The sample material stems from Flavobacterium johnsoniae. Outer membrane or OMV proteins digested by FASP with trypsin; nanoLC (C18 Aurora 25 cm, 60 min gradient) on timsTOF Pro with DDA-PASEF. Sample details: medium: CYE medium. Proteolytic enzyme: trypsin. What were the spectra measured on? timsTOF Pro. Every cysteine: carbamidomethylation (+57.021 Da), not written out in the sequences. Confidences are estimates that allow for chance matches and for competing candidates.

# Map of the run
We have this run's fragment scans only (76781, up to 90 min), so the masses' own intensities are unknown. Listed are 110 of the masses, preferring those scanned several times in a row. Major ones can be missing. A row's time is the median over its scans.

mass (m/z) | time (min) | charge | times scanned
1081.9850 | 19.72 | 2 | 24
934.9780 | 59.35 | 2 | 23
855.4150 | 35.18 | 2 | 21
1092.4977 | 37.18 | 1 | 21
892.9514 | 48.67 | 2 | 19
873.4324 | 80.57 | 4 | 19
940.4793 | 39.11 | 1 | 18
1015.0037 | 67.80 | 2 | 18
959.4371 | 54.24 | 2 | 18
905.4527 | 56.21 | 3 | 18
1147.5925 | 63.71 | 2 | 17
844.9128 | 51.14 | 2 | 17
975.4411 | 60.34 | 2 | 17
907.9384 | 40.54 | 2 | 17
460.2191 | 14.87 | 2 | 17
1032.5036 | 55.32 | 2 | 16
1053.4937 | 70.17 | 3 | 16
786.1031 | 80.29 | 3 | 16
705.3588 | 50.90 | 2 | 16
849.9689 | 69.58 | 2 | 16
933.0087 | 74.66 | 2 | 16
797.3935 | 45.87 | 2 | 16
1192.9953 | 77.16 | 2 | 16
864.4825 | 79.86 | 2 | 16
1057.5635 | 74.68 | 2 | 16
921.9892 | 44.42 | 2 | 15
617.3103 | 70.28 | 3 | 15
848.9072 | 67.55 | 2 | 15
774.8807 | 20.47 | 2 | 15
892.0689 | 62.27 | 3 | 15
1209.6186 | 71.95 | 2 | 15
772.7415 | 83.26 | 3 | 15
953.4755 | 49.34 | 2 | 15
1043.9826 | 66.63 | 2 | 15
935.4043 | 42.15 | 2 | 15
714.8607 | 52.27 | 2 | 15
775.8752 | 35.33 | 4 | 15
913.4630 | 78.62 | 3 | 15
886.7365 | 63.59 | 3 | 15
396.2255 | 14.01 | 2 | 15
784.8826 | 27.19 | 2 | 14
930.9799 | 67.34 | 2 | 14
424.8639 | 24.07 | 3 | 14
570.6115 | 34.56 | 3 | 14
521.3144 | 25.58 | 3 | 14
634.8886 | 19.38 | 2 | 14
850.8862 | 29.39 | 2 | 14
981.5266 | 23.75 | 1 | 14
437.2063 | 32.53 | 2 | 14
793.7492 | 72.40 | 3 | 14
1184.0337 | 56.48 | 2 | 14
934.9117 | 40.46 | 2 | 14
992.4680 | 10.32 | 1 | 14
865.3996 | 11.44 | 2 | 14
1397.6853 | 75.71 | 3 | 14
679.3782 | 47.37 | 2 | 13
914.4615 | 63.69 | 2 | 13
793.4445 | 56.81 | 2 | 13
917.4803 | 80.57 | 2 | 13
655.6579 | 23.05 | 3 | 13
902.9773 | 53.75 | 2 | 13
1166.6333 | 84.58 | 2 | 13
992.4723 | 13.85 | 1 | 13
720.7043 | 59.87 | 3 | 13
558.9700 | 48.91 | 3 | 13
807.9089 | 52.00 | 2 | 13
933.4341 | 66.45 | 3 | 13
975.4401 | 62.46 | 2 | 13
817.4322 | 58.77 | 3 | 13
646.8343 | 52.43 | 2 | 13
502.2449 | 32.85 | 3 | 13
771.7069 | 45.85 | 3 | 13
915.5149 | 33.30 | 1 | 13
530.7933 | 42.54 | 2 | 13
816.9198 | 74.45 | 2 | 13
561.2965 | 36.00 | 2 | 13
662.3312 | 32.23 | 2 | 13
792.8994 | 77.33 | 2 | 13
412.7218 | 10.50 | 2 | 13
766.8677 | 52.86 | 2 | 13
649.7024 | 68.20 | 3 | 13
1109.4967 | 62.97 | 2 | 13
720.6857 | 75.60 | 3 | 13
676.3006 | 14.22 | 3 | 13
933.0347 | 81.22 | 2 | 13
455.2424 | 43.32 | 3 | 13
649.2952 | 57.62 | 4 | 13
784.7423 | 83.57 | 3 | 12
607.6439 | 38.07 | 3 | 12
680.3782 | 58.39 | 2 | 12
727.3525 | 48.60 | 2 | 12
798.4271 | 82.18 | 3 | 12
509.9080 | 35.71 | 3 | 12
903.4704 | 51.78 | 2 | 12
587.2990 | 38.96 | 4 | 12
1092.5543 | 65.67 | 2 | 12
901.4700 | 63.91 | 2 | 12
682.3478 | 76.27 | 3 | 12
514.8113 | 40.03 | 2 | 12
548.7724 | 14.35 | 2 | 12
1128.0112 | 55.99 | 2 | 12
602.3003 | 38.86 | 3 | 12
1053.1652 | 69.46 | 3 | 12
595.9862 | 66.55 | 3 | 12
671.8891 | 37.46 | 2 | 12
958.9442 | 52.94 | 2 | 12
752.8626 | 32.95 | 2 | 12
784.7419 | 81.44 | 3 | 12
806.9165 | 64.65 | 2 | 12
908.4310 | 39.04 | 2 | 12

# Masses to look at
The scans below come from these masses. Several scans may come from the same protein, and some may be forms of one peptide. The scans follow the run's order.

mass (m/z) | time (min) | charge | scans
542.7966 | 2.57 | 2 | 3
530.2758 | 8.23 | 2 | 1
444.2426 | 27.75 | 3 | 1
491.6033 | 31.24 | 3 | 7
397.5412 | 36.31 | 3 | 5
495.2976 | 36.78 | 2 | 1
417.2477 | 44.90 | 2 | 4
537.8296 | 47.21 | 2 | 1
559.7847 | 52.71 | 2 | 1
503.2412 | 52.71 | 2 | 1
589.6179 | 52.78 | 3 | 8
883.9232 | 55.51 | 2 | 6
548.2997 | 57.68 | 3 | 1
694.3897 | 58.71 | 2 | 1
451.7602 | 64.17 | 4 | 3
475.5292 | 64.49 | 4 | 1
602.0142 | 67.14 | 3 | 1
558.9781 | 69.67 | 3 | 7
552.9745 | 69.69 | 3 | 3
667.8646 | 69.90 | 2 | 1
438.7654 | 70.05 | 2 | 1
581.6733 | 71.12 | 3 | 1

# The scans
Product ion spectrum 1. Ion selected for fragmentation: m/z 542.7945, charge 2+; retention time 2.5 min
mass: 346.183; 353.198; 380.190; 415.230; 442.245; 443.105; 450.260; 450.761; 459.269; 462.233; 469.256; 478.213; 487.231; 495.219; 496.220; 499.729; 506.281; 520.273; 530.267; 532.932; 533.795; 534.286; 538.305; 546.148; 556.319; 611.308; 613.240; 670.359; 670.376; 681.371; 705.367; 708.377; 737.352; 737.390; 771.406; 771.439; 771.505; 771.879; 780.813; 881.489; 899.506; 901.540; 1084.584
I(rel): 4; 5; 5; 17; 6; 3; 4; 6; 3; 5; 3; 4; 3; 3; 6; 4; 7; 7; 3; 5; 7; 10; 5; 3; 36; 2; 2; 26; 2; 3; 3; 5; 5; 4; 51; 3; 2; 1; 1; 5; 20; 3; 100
Peptide matches: {"GQKTNPIGNR": 0.99}
Interpreted peaks: y3 at 346.183; b4 at 415.230; y4-NH3 at 442.245; y8^2+ at 450.260; y4 at 459.269; precursor-H2O^2+ at 533.795; precursor-NH3^2+ at 534.286; y5 at 556.319; y6 at 670.359; y7 at 771.406; y8-H2O at 881.489; y8 at 899.506; precursor at 1084.584

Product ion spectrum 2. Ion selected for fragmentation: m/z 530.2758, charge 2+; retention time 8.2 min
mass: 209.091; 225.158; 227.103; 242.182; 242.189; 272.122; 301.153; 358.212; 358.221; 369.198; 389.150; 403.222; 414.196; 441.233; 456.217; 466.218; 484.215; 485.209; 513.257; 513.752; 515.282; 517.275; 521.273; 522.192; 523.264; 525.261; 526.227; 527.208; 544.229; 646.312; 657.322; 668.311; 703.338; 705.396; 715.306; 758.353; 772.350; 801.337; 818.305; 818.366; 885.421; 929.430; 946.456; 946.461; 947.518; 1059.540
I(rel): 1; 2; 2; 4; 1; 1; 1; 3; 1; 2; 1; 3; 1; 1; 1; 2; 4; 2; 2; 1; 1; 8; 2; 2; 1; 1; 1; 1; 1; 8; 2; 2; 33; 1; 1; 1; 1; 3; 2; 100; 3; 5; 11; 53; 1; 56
Peptide matches: {"IKDGENIDR": 0.99}
Interpreted peaks: b2-NH3 at 225.158; b2 at 242.189; KDG internal at 301.153; GENI internal at 414.196; y4 at 517.275; precursor-H2O^2+ at 521.273; b5-H2O at 525.261; y5 at 646.312; b6 at 657.322; y6 at 703.338; y7-NH3 at 801.337; y7 at 818.366; b8 at 885.421; y8-NH3 at 929.430; y8 at 946.461; precursor at 1059.540

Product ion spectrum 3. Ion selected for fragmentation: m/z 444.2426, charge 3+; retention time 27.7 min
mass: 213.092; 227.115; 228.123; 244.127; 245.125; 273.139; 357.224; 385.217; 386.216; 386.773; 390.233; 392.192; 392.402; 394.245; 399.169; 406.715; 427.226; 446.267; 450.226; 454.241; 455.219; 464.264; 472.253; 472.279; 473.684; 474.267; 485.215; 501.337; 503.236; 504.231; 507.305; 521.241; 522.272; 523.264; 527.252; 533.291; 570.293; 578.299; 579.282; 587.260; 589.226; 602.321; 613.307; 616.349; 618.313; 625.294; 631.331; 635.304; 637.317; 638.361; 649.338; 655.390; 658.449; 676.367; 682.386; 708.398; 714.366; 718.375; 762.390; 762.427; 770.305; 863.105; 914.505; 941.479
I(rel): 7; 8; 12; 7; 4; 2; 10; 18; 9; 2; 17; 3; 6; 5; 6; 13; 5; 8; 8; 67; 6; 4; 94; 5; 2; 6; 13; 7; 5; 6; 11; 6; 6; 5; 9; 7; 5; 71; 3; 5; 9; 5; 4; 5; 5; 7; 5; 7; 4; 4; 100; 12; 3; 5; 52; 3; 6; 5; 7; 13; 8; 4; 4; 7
Peptide matches: {"RDLSPLAGMDKK": 0.99}
Interpreted peaks: DK internal at 244.127; a3 at 357.224; b3 at 385.217; y3 at 390.233; b4-H2O at 454.241; b4-NH3 at 455.219; b4 at 472.253; y5 at 578.299; y6-H2O at 631.331; y6 at 649.338; b6 at 682.386; y7 at 762.427; b9 at 941.479

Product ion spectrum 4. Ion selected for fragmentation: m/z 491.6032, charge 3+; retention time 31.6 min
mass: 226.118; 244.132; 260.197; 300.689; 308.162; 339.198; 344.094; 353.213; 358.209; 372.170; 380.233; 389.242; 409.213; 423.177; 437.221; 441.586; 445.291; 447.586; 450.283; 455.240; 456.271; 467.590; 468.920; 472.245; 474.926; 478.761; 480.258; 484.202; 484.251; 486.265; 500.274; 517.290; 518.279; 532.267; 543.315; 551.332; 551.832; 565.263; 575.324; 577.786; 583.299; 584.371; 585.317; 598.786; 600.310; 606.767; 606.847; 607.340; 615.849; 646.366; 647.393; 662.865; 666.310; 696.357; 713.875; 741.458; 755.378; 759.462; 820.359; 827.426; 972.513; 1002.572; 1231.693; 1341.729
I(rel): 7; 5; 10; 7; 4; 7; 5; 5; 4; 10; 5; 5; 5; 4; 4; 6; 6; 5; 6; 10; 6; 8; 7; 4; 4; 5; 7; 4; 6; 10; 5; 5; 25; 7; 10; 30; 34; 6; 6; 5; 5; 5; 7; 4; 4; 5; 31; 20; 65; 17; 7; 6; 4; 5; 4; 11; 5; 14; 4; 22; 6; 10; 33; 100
Peptide matches: {"GGQEVDKLKEELK": 0.99}
Interpreted peaks: y2 at 260.197; y6^2+ at 380.233; y3 at 389.242; y4-H2O at 500.274; y4 at 518.279; y9^2+ at 551.332; y9^2+ iso1 at 551.832; b11-NH3^2+ at 598.786; y10-H2O^2+ at 606.847; y10-NH3^2+ at 607.340; y10^2+ at 615.849; y5 at 646.366; y6-H2O at 741.458; y6 at 759.462; b8 at 827.426; y8 at 1002.572; y11-NH3 at 1341.729

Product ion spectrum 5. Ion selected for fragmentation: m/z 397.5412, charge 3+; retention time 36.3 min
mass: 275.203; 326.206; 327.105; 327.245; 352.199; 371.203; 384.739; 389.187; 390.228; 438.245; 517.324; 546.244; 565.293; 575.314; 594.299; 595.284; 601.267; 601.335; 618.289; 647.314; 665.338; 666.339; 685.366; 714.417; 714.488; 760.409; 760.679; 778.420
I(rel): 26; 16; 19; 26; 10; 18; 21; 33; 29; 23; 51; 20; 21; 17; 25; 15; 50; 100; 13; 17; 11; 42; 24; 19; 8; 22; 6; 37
Peptide matches: {"DLSPLAGM[Oxidation]DKK": 0.99}
Interpreted peaks: y2 at 275.203; LAGM[Oxidation] internal at 389.187; y3 at 390.228; y8^2+ at 438.245; y5 at 594.299; y6-CH4SO at 601.335; y6-H2O at 647.314; y6 at 665.338; y7-H2O at 760.409; y7 at 778.420

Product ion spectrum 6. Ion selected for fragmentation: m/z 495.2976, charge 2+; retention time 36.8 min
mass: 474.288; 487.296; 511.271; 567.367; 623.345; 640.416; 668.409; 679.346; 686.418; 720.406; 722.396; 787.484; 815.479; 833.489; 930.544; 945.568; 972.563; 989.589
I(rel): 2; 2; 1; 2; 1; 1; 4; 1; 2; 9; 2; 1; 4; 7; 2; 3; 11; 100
Peptide matches: {"RIPLSTFR": 0.99}
Interpreted peaks: b5 at 567.367; y5 at 623.345; a6 at 640.416; b6 at 668.409; y6 at 720.406; a7 at 787.484; b7 at 815.479; y7 at 833.489; precursor at 989.589

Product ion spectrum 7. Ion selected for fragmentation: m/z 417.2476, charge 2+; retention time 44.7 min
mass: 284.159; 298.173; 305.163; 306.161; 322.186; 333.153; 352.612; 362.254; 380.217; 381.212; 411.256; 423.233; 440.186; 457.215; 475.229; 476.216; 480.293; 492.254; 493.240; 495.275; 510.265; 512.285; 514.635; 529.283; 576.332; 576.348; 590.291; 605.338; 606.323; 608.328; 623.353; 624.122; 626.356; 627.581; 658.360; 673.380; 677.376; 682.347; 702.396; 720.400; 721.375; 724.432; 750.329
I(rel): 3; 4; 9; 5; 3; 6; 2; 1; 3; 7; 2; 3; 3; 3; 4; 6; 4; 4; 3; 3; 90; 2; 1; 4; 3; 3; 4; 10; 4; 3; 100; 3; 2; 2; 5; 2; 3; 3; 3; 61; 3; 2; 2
Peptide matches: {"IPLSTFR": 0.99}
Interpreted peaks: PLS internal at 298.173; y2-NH3 at 305.163; y2 at 322.186; b4 at 411.256; y3 at 423.233; y4-H2O at 492.254; y4-NH3 at 493.240; y4 at 510.265; y5-H2O at 605.338; y5-NH3 at 606.323; y5 at 623.353; y6-H2O at 702.396; y6 at 720.400

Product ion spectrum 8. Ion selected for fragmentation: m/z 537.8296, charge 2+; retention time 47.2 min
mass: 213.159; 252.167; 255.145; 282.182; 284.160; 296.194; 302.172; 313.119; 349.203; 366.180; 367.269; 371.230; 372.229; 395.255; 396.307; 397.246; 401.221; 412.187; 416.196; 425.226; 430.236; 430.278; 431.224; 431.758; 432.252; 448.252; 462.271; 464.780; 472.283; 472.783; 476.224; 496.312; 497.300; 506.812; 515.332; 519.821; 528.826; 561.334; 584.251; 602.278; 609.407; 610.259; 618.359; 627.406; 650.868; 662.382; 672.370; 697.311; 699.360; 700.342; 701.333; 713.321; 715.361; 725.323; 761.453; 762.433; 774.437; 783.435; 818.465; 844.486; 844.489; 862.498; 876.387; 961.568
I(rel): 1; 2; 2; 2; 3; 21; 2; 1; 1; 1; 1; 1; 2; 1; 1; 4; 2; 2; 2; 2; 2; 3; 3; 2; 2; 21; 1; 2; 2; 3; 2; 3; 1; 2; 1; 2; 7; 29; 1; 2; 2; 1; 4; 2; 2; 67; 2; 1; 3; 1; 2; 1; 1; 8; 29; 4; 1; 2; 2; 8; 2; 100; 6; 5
Peptide matches: {"LVTVTITTAR": 0.99}
Interpreted peaks: b2 at 213.159; TVT-H2O internal at 284.160; b3-H2O at 296.194; TVT internal at 302.172; y4-H2O at 430.236; y4-NH3 at 431.224; y4 at 448.252; y9-H2O^2+ at 472.283; b5-H2O at 496.312; precursor-H2O^2+ at 528.826; y5 at 561.334; b6 at 627.406; y6 at 662.382; y7 at 761.453; y8-H2O at 844.489; y8 at 862.498; y9 at 961.568

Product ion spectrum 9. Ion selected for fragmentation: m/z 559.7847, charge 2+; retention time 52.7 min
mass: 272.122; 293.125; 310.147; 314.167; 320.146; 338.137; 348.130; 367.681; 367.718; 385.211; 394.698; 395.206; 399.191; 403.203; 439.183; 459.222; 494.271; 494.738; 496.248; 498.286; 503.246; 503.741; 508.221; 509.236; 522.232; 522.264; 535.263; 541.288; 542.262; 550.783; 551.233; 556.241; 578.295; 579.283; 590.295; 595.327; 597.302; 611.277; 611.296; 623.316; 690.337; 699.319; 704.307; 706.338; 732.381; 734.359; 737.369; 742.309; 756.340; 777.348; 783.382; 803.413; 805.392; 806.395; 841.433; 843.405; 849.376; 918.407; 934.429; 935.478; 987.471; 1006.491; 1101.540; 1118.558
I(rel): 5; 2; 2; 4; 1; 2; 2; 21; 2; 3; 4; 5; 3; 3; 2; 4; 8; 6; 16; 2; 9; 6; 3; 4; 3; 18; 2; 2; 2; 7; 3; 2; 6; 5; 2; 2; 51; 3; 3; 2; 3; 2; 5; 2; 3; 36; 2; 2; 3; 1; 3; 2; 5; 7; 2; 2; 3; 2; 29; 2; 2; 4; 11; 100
Peptide matches: {"LAEAHTTYGR": 0.99}
Interpreted peaks: AEA internal at 272.122; b3 at 314.167; y6^2+ at 367.681; b4 at 385.211; y3 at 395.206; y7^2+ at 403.203; a5 at 494.271; y4 at 496.248; y9^2+ at 503.246; b5 at 522.264; precursor-H2O^2+ at 550.783; y5-H2O at 579.283; y5 at 597.302; b6 at 623.316; b7-H2O at 706.338; y6 at 734.359; y7 at 805.392; y8 at 934.429; y9-H2O at 987.471; precursor at 1118.558

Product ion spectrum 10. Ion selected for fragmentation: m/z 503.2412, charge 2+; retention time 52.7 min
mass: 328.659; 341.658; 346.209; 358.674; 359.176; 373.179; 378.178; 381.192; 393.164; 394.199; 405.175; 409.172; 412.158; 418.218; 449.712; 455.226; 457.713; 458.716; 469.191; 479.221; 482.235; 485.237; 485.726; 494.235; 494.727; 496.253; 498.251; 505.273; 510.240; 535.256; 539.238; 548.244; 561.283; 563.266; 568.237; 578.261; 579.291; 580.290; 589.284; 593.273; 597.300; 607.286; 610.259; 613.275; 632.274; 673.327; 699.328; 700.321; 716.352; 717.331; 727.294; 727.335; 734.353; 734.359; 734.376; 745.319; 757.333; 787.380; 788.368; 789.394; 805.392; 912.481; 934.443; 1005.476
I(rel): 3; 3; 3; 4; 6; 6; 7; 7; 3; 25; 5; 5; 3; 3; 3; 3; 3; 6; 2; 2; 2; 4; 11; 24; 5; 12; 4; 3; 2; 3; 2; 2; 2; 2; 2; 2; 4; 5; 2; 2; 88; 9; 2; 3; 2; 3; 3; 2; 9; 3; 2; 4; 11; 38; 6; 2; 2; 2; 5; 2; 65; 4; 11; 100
Against scan 9, this peptide measures about 113.09 Da lighter. The peaks in common include scan 9's y4, y5, y6, y7 and y8.
Peptide matches: {"AEAHTTYGR": 0.99}
Interpreted peaks: y6-H2O^2+ at 358.674; y6-NH3^2+ at 359.176; y3-NH3 at 378.178; y7-H2O^2+ at 394.199; y8-H2O^2+ at 458.716; y4-NH3 at 479.221; precursor-H2O^2+ at 494.235; precursor-NH3^2+ at 494.727; y4 at 496.253; y5-H2O at 579.291; b6-H2O at 593.273; y5 at 597.300; y6-H2O at 716.352; y6-NH3 at 717.331; y6 at 734.359; y7-H2O at 787.380; y7-NH3 at 788.368; y7 at 805.392; y8 at 934.443; precursor at 1005.476

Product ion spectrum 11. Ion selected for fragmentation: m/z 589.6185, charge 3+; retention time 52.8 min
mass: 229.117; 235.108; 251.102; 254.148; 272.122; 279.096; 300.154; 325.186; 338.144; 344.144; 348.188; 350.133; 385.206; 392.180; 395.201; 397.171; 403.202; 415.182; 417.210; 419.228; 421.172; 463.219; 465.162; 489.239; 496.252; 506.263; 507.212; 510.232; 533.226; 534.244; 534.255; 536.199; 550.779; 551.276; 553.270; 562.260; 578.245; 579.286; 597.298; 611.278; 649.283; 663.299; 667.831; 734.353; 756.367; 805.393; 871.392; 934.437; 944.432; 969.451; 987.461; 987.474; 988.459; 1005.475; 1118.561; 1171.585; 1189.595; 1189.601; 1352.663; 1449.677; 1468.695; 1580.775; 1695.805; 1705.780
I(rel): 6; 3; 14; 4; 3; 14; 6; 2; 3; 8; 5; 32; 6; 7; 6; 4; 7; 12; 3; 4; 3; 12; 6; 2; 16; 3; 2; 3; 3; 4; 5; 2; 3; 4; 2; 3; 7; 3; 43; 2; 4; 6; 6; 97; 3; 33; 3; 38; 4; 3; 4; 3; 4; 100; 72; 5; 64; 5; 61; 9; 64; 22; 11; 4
Compared with scan 9, this peptide measures about 648.28 Da heavier. Shared peaks include that scan's y3, y4, y5, y6, y7, y7^2+ and y8.
Peptide matches: {"ADIDYALAEAHTTYGR": 0.99}
Interpreted peaks: DI internal at 229.117; YA internal at 235.108; DY-CO internal at 251.102; AEA internal at 272.122; DY internal at 279.096; b3 at 300.154; EAH internal at 338.144; DID internal at 344.144; DYA internal at 350.133; ALAE internal at 385.206; IDY internal at 392.180; y3 at 395.201; b4-H2O at 397.171; y7^2+ at 403.202; b4 at 415.182; YALA internal at 419.228; IDYA internal at 463.219; y4 at 496.252; DIDY internal at 507.212; y10-H2O^2+ at 550.779; y10-NH3^2+ at 551.276; b5 at 578.245; y5-H2O at 579.286; y5 at 597.298; b6 at 649.283; y12-H2O^2+ at 667.831; y6 at 734.353; y7 at 805.393; y8 at 934.437; b9-H2O at 944.432; y9-H2O at 987.461; y9-NH3 at 988.459; y9 at 1005.475; y10 at 1118.561; y11-H2O at 1171.585; y11 at 1189.595; y12 at 1352.663; y13-H2O at 1449.677; y14 at 1580.775; y15 at 1695.805

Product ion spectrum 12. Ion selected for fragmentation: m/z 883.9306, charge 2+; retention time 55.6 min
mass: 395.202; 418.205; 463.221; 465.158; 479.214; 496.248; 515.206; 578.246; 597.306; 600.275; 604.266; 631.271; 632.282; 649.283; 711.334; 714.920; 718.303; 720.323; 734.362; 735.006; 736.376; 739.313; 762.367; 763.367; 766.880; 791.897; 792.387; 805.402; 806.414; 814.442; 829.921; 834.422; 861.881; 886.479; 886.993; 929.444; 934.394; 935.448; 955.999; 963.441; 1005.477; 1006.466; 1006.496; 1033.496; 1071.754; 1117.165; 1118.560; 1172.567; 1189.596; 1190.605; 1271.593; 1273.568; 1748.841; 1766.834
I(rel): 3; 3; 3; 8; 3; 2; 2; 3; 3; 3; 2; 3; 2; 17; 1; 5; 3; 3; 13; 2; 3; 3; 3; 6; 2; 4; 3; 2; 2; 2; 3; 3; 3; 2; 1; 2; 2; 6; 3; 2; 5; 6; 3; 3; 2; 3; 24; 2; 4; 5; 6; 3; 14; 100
Same neutral mass as scan 11, in a different charge state, but 3 min later. The peaks in common include scan 11's b6, y3, y4, y6, y7, y9, y10 and y11.
Peptide matches: {"ADIDYALAEAHTTYGR": 0.90}
Interpreted peaks: y3 at 395.202; IDYA internal at 463.221; y4 at 496.248; b5 at 578.246; b6-H2O at 631.271; b6 at 649.283; y6 at 734.362; b7 at 762.367; y7 at 805.402; y9 at 1005.477; y10 at 1118.560; y11-NH3 at 1172.567; y11 at 1189.596; y11 iso1 at 1190.605; b12 at 1271.593; precursor at 1766.834

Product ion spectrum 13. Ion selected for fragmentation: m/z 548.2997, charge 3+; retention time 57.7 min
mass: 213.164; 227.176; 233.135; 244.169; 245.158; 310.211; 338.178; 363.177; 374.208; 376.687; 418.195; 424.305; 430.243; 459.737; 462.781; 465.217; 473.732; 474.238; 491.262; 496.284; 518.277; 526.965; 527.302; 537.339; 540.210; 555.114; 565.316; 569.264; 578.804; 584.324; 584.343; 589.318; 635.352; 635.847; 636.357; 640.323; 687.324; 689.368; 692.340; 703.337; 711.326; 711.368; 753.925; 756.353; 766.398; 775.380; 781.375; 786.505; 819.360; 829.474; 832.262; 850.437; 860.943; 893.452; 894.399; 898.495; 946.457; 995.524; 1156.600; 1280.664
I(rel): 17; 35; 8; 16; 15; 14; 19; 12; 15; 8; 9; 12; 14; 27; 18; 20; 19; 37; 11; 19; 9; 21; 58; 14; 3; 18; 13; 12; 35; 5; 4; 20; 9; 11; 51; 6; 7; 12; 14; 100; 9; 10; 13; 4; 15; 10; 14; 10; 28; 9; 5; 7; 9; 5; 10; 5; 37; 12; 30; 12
Peptide matches: {"M[Oxidation]LIIPIKDGENIDR": 0.90}
Interpreted peaks: a2 at 233.135; b3-CH4SO at 310.211; b3 at 374.208; y8-NH3^2+ at 465.217; y8^2+ at 473.732; precursor-CH4SO^3+ at 526.965; y10^2+ at 578.804; b5 at 584.343; y11^2+ at 635.352; y6 at 703.337; y8 at 946.457; y10 at 1156.600

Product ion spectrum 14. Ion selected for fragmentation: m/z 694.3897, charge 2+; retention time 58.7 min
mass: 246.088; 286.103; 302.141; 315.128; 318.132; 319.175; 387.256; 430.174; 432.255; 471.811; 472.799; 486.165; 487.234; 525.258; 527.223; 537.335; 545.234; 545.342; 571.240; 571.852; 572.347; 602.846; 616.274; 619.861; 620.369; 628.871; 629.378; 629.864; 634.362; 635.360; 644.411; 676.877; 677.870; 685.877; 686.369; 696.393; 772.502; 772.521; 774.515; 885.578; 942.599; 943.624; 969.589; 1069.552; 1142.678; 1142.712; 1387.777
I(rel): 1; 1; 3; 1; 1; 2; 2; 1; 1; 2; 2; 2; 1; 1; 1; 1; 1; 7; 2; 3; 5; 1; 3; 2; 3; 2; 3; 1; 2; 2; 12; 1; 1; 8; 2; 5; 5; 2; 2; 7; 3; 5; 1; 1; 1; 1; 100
Peptide matches: {"MNAEGIKVLISGR": 0.99}
Interpreted peaks: b2 at 246.088; y3-NH3 at 302.141; NAE internal at 315.128; y3 at 319.175; y4 at 432.255; y9^2+ at 471.811; b5-NH3 at 486.165; y5 at 545.342; y11^2+ at 571.852; b6 at 616.274; y12-H2O^2+ at 619.861; y12-NH3^2+ at 620.369; y12^2+ at 628.871; y6 at 644.411; precursor-NH3^2+ at 685.877; y7 at 772.502; y8 at 885.578; y9 at 942.599; y11 at 1142.678; precursor at 1387.777

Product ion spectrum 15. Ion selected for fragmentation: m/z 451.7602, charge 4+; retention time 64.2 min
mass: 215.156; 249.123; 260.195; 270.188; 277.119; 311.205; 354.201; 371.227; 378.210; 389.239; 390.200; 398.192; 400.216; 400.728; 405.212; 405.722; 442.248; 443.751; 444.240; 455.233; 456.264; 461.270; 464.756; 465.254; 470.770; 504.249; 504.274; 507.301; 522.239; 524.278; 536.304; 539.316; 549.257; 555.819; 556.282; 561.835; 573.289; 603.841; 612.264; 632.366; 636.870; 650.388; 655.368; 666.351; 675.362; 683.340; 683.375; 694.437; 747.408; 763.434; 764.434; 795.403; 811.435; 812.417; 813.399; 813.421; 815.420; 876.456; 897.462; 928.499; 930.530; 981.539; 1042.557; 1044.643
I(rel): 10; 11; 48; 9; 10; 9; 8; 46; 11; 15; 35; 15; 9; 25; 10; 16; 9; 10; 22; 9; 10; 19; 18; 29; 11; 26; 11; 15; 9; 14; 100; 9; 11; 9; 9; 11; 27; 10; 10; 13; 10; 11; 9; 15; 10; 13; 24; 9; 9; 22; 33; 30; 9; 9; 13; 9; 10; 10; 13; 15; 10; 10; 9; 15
Peptide matches: {"KVTDKEVQINIFEIK": 0.99}
Interpreted peaks: y2 at 260.195; b3-H2O at 311.205; y3-H2O at 371.227; y3 at 389.239; IFE internal at 390.200; b7^2+ at 400.728; b4 at 444.240; b8^2+ at 464.756; y4 at 536.304; y5-NH3 at 632.366; b6-H2O at 683.375; y6 at 763.434; b8 at 928.499

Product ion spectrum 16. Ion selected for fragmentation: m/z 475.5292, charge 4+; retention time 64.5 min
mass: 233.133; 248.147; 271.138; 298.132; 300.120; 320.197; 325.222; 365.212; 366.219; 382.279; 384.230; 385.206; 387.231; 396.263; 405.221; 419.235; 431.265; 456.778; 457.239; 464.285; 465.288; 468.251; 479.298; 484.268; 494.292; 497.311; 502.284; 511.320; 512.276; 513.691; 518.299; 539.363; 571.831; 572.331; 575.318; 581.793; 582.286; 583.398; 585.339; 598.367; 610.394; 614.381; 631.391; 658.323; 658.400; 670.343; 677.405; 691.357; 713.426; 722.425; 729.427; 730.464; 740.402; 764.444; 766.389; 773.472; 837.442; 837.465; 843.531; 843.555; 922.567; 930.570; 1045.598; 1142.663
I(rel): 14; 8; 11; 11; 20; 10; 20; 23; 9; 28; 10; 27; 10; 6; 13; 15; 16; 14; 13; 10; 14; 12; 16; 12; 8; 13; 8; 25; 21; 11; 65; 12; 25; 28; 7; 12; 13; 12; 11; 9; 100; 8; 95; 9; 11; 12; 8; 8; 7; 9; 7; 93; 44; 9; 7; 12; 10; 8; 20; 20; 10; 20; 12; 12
Peptide matches: {"KPAITVFPDSIVLTNKR": 0.90}
Interpreted peaks: PDS internal at 300.120; y8-H2O^2+ at 456.778; b5-NH3 at 494.292; b5 at 511.320; PDSIV internal at 512.276; y4 at 518.299; y10^2+ at 571.831; y10^2+ iso1 at 572.331; b11^2+ at 585.339; b6 at 610.394; y5 at 631.391; y6-NH3 at 713.426; y6 at 730.464; y7 at 843.531; y8 at 930.570; y9 at 1045.598; y10 at 1142.663

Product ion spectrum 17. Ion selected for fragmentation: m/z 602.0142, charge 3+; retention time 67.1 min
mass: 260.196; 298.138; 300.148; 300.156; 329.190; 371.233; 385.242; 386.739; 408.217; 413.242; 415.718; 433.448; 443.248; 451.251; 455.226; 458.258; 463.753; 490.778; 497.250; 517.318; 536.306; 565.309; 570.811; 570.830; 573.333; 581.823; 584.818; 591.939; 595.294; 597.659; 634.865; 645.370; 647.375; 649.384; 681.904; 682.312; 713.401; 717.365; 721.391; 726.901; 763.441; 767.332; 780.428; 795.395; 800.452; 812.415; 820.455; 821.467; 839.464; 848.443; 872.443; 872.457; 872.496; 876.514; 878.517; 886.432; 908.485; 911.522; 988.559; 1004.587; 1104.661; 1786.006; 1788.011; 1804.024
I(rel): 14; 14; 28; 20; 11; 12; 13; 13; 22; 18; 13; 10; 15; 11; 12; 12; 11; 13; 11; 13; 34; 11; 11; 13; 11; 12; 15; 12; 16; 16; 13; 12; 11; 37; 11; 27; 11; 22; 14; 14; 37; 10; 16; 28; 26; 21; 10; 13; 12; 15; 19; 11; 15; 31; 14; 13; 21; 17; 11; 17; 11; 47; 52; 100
The same neutral mass as scan 15, at another charge, but 3 min later. Recurring here: scan 15's y2, y4 and y6.
Peptide matches: {"KVTDKEVQINIFEIK": 0.90}
Interpreted peaks: y2 at 260.196; y3-H2O at 371.233; y4 at 536.306; b11^2+ at 634.865; y5 at 649.384; y6 at 763.441; y13-NH3^2+ at 780.428; b7 at 800.452; b14-H2O^2+ at 820.455; y7 at 876.514; y8 at 1004.587; precursor at 1804.024

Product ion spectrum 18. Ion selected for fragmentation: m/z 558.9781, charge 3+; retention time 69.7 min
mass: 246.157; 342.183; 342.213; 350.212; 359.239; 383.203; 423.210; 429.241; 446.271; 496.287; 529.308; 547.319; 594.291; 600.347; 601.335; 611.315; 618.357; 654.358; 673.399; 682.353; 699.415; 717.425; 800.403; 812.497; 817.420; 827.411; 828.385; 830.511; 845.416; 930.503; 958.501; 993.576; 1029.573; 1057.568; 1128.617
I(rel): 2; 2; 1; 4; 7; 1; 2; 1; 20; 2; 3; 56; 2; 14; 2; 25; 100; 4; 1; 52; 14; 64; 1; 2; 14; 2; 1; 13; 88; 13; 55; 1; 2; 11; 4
Peptide matches: {"RPELDAYLVATSIAR": 0.99}
Interpreted peaks: y2 at 246.157; y3-NH3 at 342.213; y7-H2O^2+ at 350.212; y3 at 359.239; b3 at 383.203; b7^2+ at 423.210; y4-NH3 at 429.241; y4 at 446.271; b4 at 496.287; y5-H2O at 529.308; y5 at 547.319; b5-NH3 at 594.291; y6-H2O at 600.347; y6-NH3 at 601.335; b5 at 611.315; y6 at 618.357; a6 at 654.358; b6 at 682.353; y7-H2O at 699.415; y7 at 717.425; y8-H2O at 812.497; a7 at 817.420; b7-H2O at 827.411; b7-NH3 at 828.385; y8 at 830.511; b7 at 845.416; a8 at 930.503; b8 at 958.501; y9 at 993.576; a9 at 1029.573; b9 at 1057.568

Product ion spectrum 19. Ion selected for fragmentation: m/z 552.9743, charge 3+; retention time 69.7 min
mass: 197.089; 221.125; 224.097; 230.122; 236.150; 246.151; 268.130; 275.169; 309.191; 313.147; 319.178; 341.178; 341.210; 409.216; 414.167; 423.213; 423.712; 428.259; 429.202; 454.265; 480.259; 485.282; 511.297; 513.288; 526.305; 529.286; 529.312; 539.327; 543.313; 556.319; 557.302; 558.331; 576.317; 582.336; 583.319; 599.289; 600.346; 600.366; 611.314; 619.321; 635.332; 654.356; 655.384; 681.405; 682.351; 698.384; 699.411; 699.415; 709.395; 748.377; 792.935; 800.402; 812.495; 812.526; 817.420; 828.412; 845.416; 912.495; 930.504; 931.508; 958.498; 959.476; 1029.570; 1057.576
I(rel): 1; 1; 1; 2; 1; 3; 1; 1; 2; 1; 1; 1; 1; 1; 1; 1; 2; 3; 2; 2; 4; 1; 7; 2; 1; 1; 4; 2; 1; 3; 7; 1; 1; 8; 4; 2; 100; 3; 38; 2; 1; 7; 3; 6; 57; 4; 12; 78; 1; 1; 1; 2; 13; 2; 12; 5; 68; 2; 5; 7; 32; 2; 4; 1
Compared with scan 18, this peptide measures about 18.01 Da lighter. Recurring here: that scan's b5, b6, b7, b7^2+, b8 and b9. Moved by the same mass: that scan's y4 to 428.259, y5 to 529.312, y6 to 600.346, y7 to 699.415, y8 to 812.495.
Peptide matches: {"RPELDAYLVATS[Dehydrated]IAR": 0.60, "RPELDAYLVAT[Dehydrated]SIAR": 0.25}
The doubt is over which residue is modified.
Interpreted peaks, assuming the first: b2-H2O at 236.150; y7-H2O^2+ at 341.210; b7^2+ at 423.213; y4 at 428.259; y5-H2O at 511.297; b9^2+ at 529.286; y5 at 529.312; y6-H2O at 582.336; y6-NH3 at 583.319; y6 at 600.346; b5 at 611.314; a6 at 654.356; y7-H2O at 681.405; b6 at 682.351; y7 at 699.415; y8 at 812.495; a7 at 817.420; b7 at 845.416; a8 at 930.504; b8 at 958.498; y10-NH3 at 1029.570; b9 at 1057.576

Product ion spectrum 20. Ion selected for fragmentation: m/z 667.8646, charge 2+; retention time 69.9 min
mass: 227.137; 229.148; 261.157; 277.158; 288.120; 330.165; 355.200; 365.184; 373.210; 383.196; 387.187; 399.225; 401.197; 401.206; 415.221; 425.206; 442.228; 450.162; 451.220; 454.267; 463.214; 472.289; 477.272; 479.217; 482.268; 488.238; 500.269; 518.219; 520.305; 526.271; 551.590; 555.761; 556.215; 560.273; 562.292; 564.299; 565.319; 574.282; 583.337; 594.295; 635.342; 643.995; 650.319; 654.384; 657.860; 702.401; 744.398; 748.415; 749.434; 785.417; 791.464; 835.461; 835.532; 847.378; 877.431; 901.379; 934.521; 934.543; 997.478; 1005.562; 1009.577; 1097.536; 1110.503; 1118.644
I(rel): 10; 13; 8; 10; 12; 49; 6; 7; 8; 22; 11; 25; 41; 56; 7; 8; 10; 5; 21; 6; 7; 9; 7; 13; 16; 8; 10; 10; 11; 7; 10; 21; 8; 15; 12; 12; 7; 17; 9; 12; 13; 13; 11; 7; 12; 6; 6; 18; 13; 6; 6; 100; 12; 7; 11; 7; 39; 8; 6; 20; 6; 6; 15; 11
Peptide matches: {"TDLAVSIDYIPK": 0.99}
Interpreted peaks: y2-NH3 at 227.137; b3 at 330.165; a4 at 373.210; b4-H2O at 383.196; DLAV internal at 399.225; b4 at 401.206; b5-H2O at 482.268; b5 at 500.269; y4 at 520.305; y5 at 635.342; y6 at 748.415; y7 at 835.461; y8 at 934.521; y9 at 1005.562; y10 at 1118.644

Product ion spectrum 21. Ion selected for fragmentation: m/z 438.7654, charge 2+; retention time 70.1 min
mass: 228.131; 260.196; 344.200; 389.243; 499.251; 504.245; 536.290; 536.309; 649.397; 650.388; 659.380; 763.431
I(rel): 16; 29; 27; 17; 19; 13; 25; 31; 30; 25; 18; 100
Relative to scan 15, this peptide measures about 927.50 Da lighter. The peaks in common include that scan's y2, y3, y4 and y6.
Peptide matches: {"INIFEIK": 0.80, "LNIFEIK": 0.15}
The sequence fits with Ile and with Leu.
Interpreted peaks, assuming the first: b2 at 228.131; y2 at 260.196; y3 at 389.243; NIFE internal at 504.245; y4 at 536.309; y5 at 649.397; y6 at 763.431

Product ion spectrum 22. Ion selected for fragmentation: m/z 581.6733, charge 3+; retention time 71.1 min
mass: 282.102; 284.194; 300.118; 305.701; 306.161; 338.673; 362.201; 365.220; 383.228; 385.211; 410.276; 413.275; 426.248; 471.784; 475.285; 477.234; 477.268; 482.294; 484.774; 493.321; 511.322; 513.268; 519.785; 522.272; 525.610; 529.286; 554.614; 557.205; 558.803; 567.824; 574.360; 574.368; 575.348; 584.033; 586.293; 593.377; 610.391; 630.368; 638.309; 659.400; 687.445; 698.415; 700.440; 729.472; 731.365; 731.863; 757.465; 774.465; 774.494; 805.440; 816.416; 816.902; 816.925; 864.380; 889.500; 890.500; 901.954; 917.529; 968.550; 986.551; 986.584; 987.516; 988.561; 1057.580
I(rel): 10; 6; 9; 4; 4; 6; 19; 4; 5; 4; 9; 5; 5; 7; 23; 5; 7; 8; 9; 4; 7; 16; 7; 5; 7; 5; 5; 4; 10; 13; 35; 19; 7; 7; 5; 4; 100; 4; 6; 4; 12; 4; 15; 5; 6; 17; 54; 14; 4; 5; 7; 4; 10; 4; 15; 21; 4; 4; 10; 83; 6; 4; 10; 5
Relative to scan 16, the neutral mass is about 156.09 Da lighter. Shared peaks include that scan's b5 and b6. Shifted by that mass: that scan's y4 to 362.201 (y3 here), y6 to 574.360 (y5 here), y7 to 687.445 (y6 here), y8 to 774.465 (y7 here), y9 to 889.500 (y8 here).
Peptide matches: {"KPAITVFPDSIVLTNK": 0.99}
Interpreted peaks: PDS internal at 300.118; b6^2+ at 305.701; y3 at 362.201; PAIT internal at 383.228; b4 at 410.276; SIVL internal at 413.275; y4 at 475.285; PAITV internal at 482.294; y9-H2O^2+ at 484.774; b5-H2O at 493.321; b5 at 511.322; b10-H2O^2+ at 519.785; y10-NH3^2+ at 558.803; y5 at 574.360; b6-NH3 at 593.377; b6 at 610.391; y6 at 687.445; b7 at 757.465; y7 at 774.465; y8 at 889.500; y9-H2O at 968.550; y9 at 986.551

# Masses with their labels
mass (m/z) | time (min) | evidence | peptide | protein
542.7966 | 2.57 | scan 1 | GQKTNPIGNR | rpsC
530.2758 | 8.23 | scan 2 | IKDGENIDR | rpsU
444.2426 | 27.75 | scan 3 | RDLSPLAGMDKK | rpsC
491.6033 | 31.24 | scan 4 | GGQEVDKLKEELK | rpsC
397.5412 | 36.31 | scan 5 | DLSPLAGM[Oxidation]DKK | rpsC
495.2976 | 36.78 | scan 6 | RIPLSTFR | rpsC
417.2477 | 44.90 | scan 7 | IPLSTFR | rpsC
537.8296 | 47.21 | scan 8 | LVTVTITTAR | rpsC
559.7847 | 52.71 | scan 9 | LAEAHTTYGR | rpsC
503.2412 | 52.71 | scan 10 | AEAHTTYGR | rpsC
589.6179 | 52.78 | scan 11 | ADIDYALAEAHTTYGR | rpsC
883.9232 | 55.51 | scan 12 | ADIDYALAEAHTTYGR | rpsC
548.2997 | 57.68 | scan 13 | M[Oxidation]LIIPIKDGENIDR | rpsU
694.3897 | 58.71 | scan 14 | MNAEGIKVLISGR | rpsC
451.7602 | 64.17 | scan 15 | KVTDKEVQINIFEIK | rpsC
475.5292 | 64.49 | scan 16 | KPAITVFPDSIVLTNKR | YokE-like PH domain-containing protein (A0A1J7CMK0)
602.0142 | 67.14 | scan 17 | KVTDKEVQINIFEIK | rpsC
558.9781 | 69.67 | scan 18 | RPELDAYLVATSIAR | rpsC
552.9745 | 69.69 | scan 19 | RPELDAYLVATS[Dehydrated]IAR (site uncertain) | rpsC
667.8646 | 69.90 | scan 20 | TDLAVSIDYIPK | YokE-like PH domain-containing protein (A0A1J7CMK0)
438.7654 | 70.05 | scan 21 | INIFEIK (I or L uncertain) | rpsC
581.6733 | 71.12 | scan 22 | KPAITVFPDSIVLTNK | YokE-like PH domain-containing protein (A0A1J7CMK0)

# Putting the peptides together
- Scans 1, 3, 4, 5, 6, 7, 8, 9, 10, 11, 12, 14, 15, 17, 18, 19 and 21: 14 peptides of Small ribosomal subunit protein uS3 (rpsC, A5FMZ4). These scans cover residues 2-11, 62-71, 79-121, 143-155, 171-194 and 210-221 of its 252 residues.
- Scans 2 and 13: 2 peptides of Small ribosomal subunit protein bS21 (rpsU, A5FIL0). These scans cover residues 1-14 of its 64 residues.
- Scans 16, 20 and 22: 3 peptides of YokE-like PH domain-containing protein (BKM63_07825, A0A1J7CMK0). These scans cover residues 43-59 and 102-113 of its 238 residues.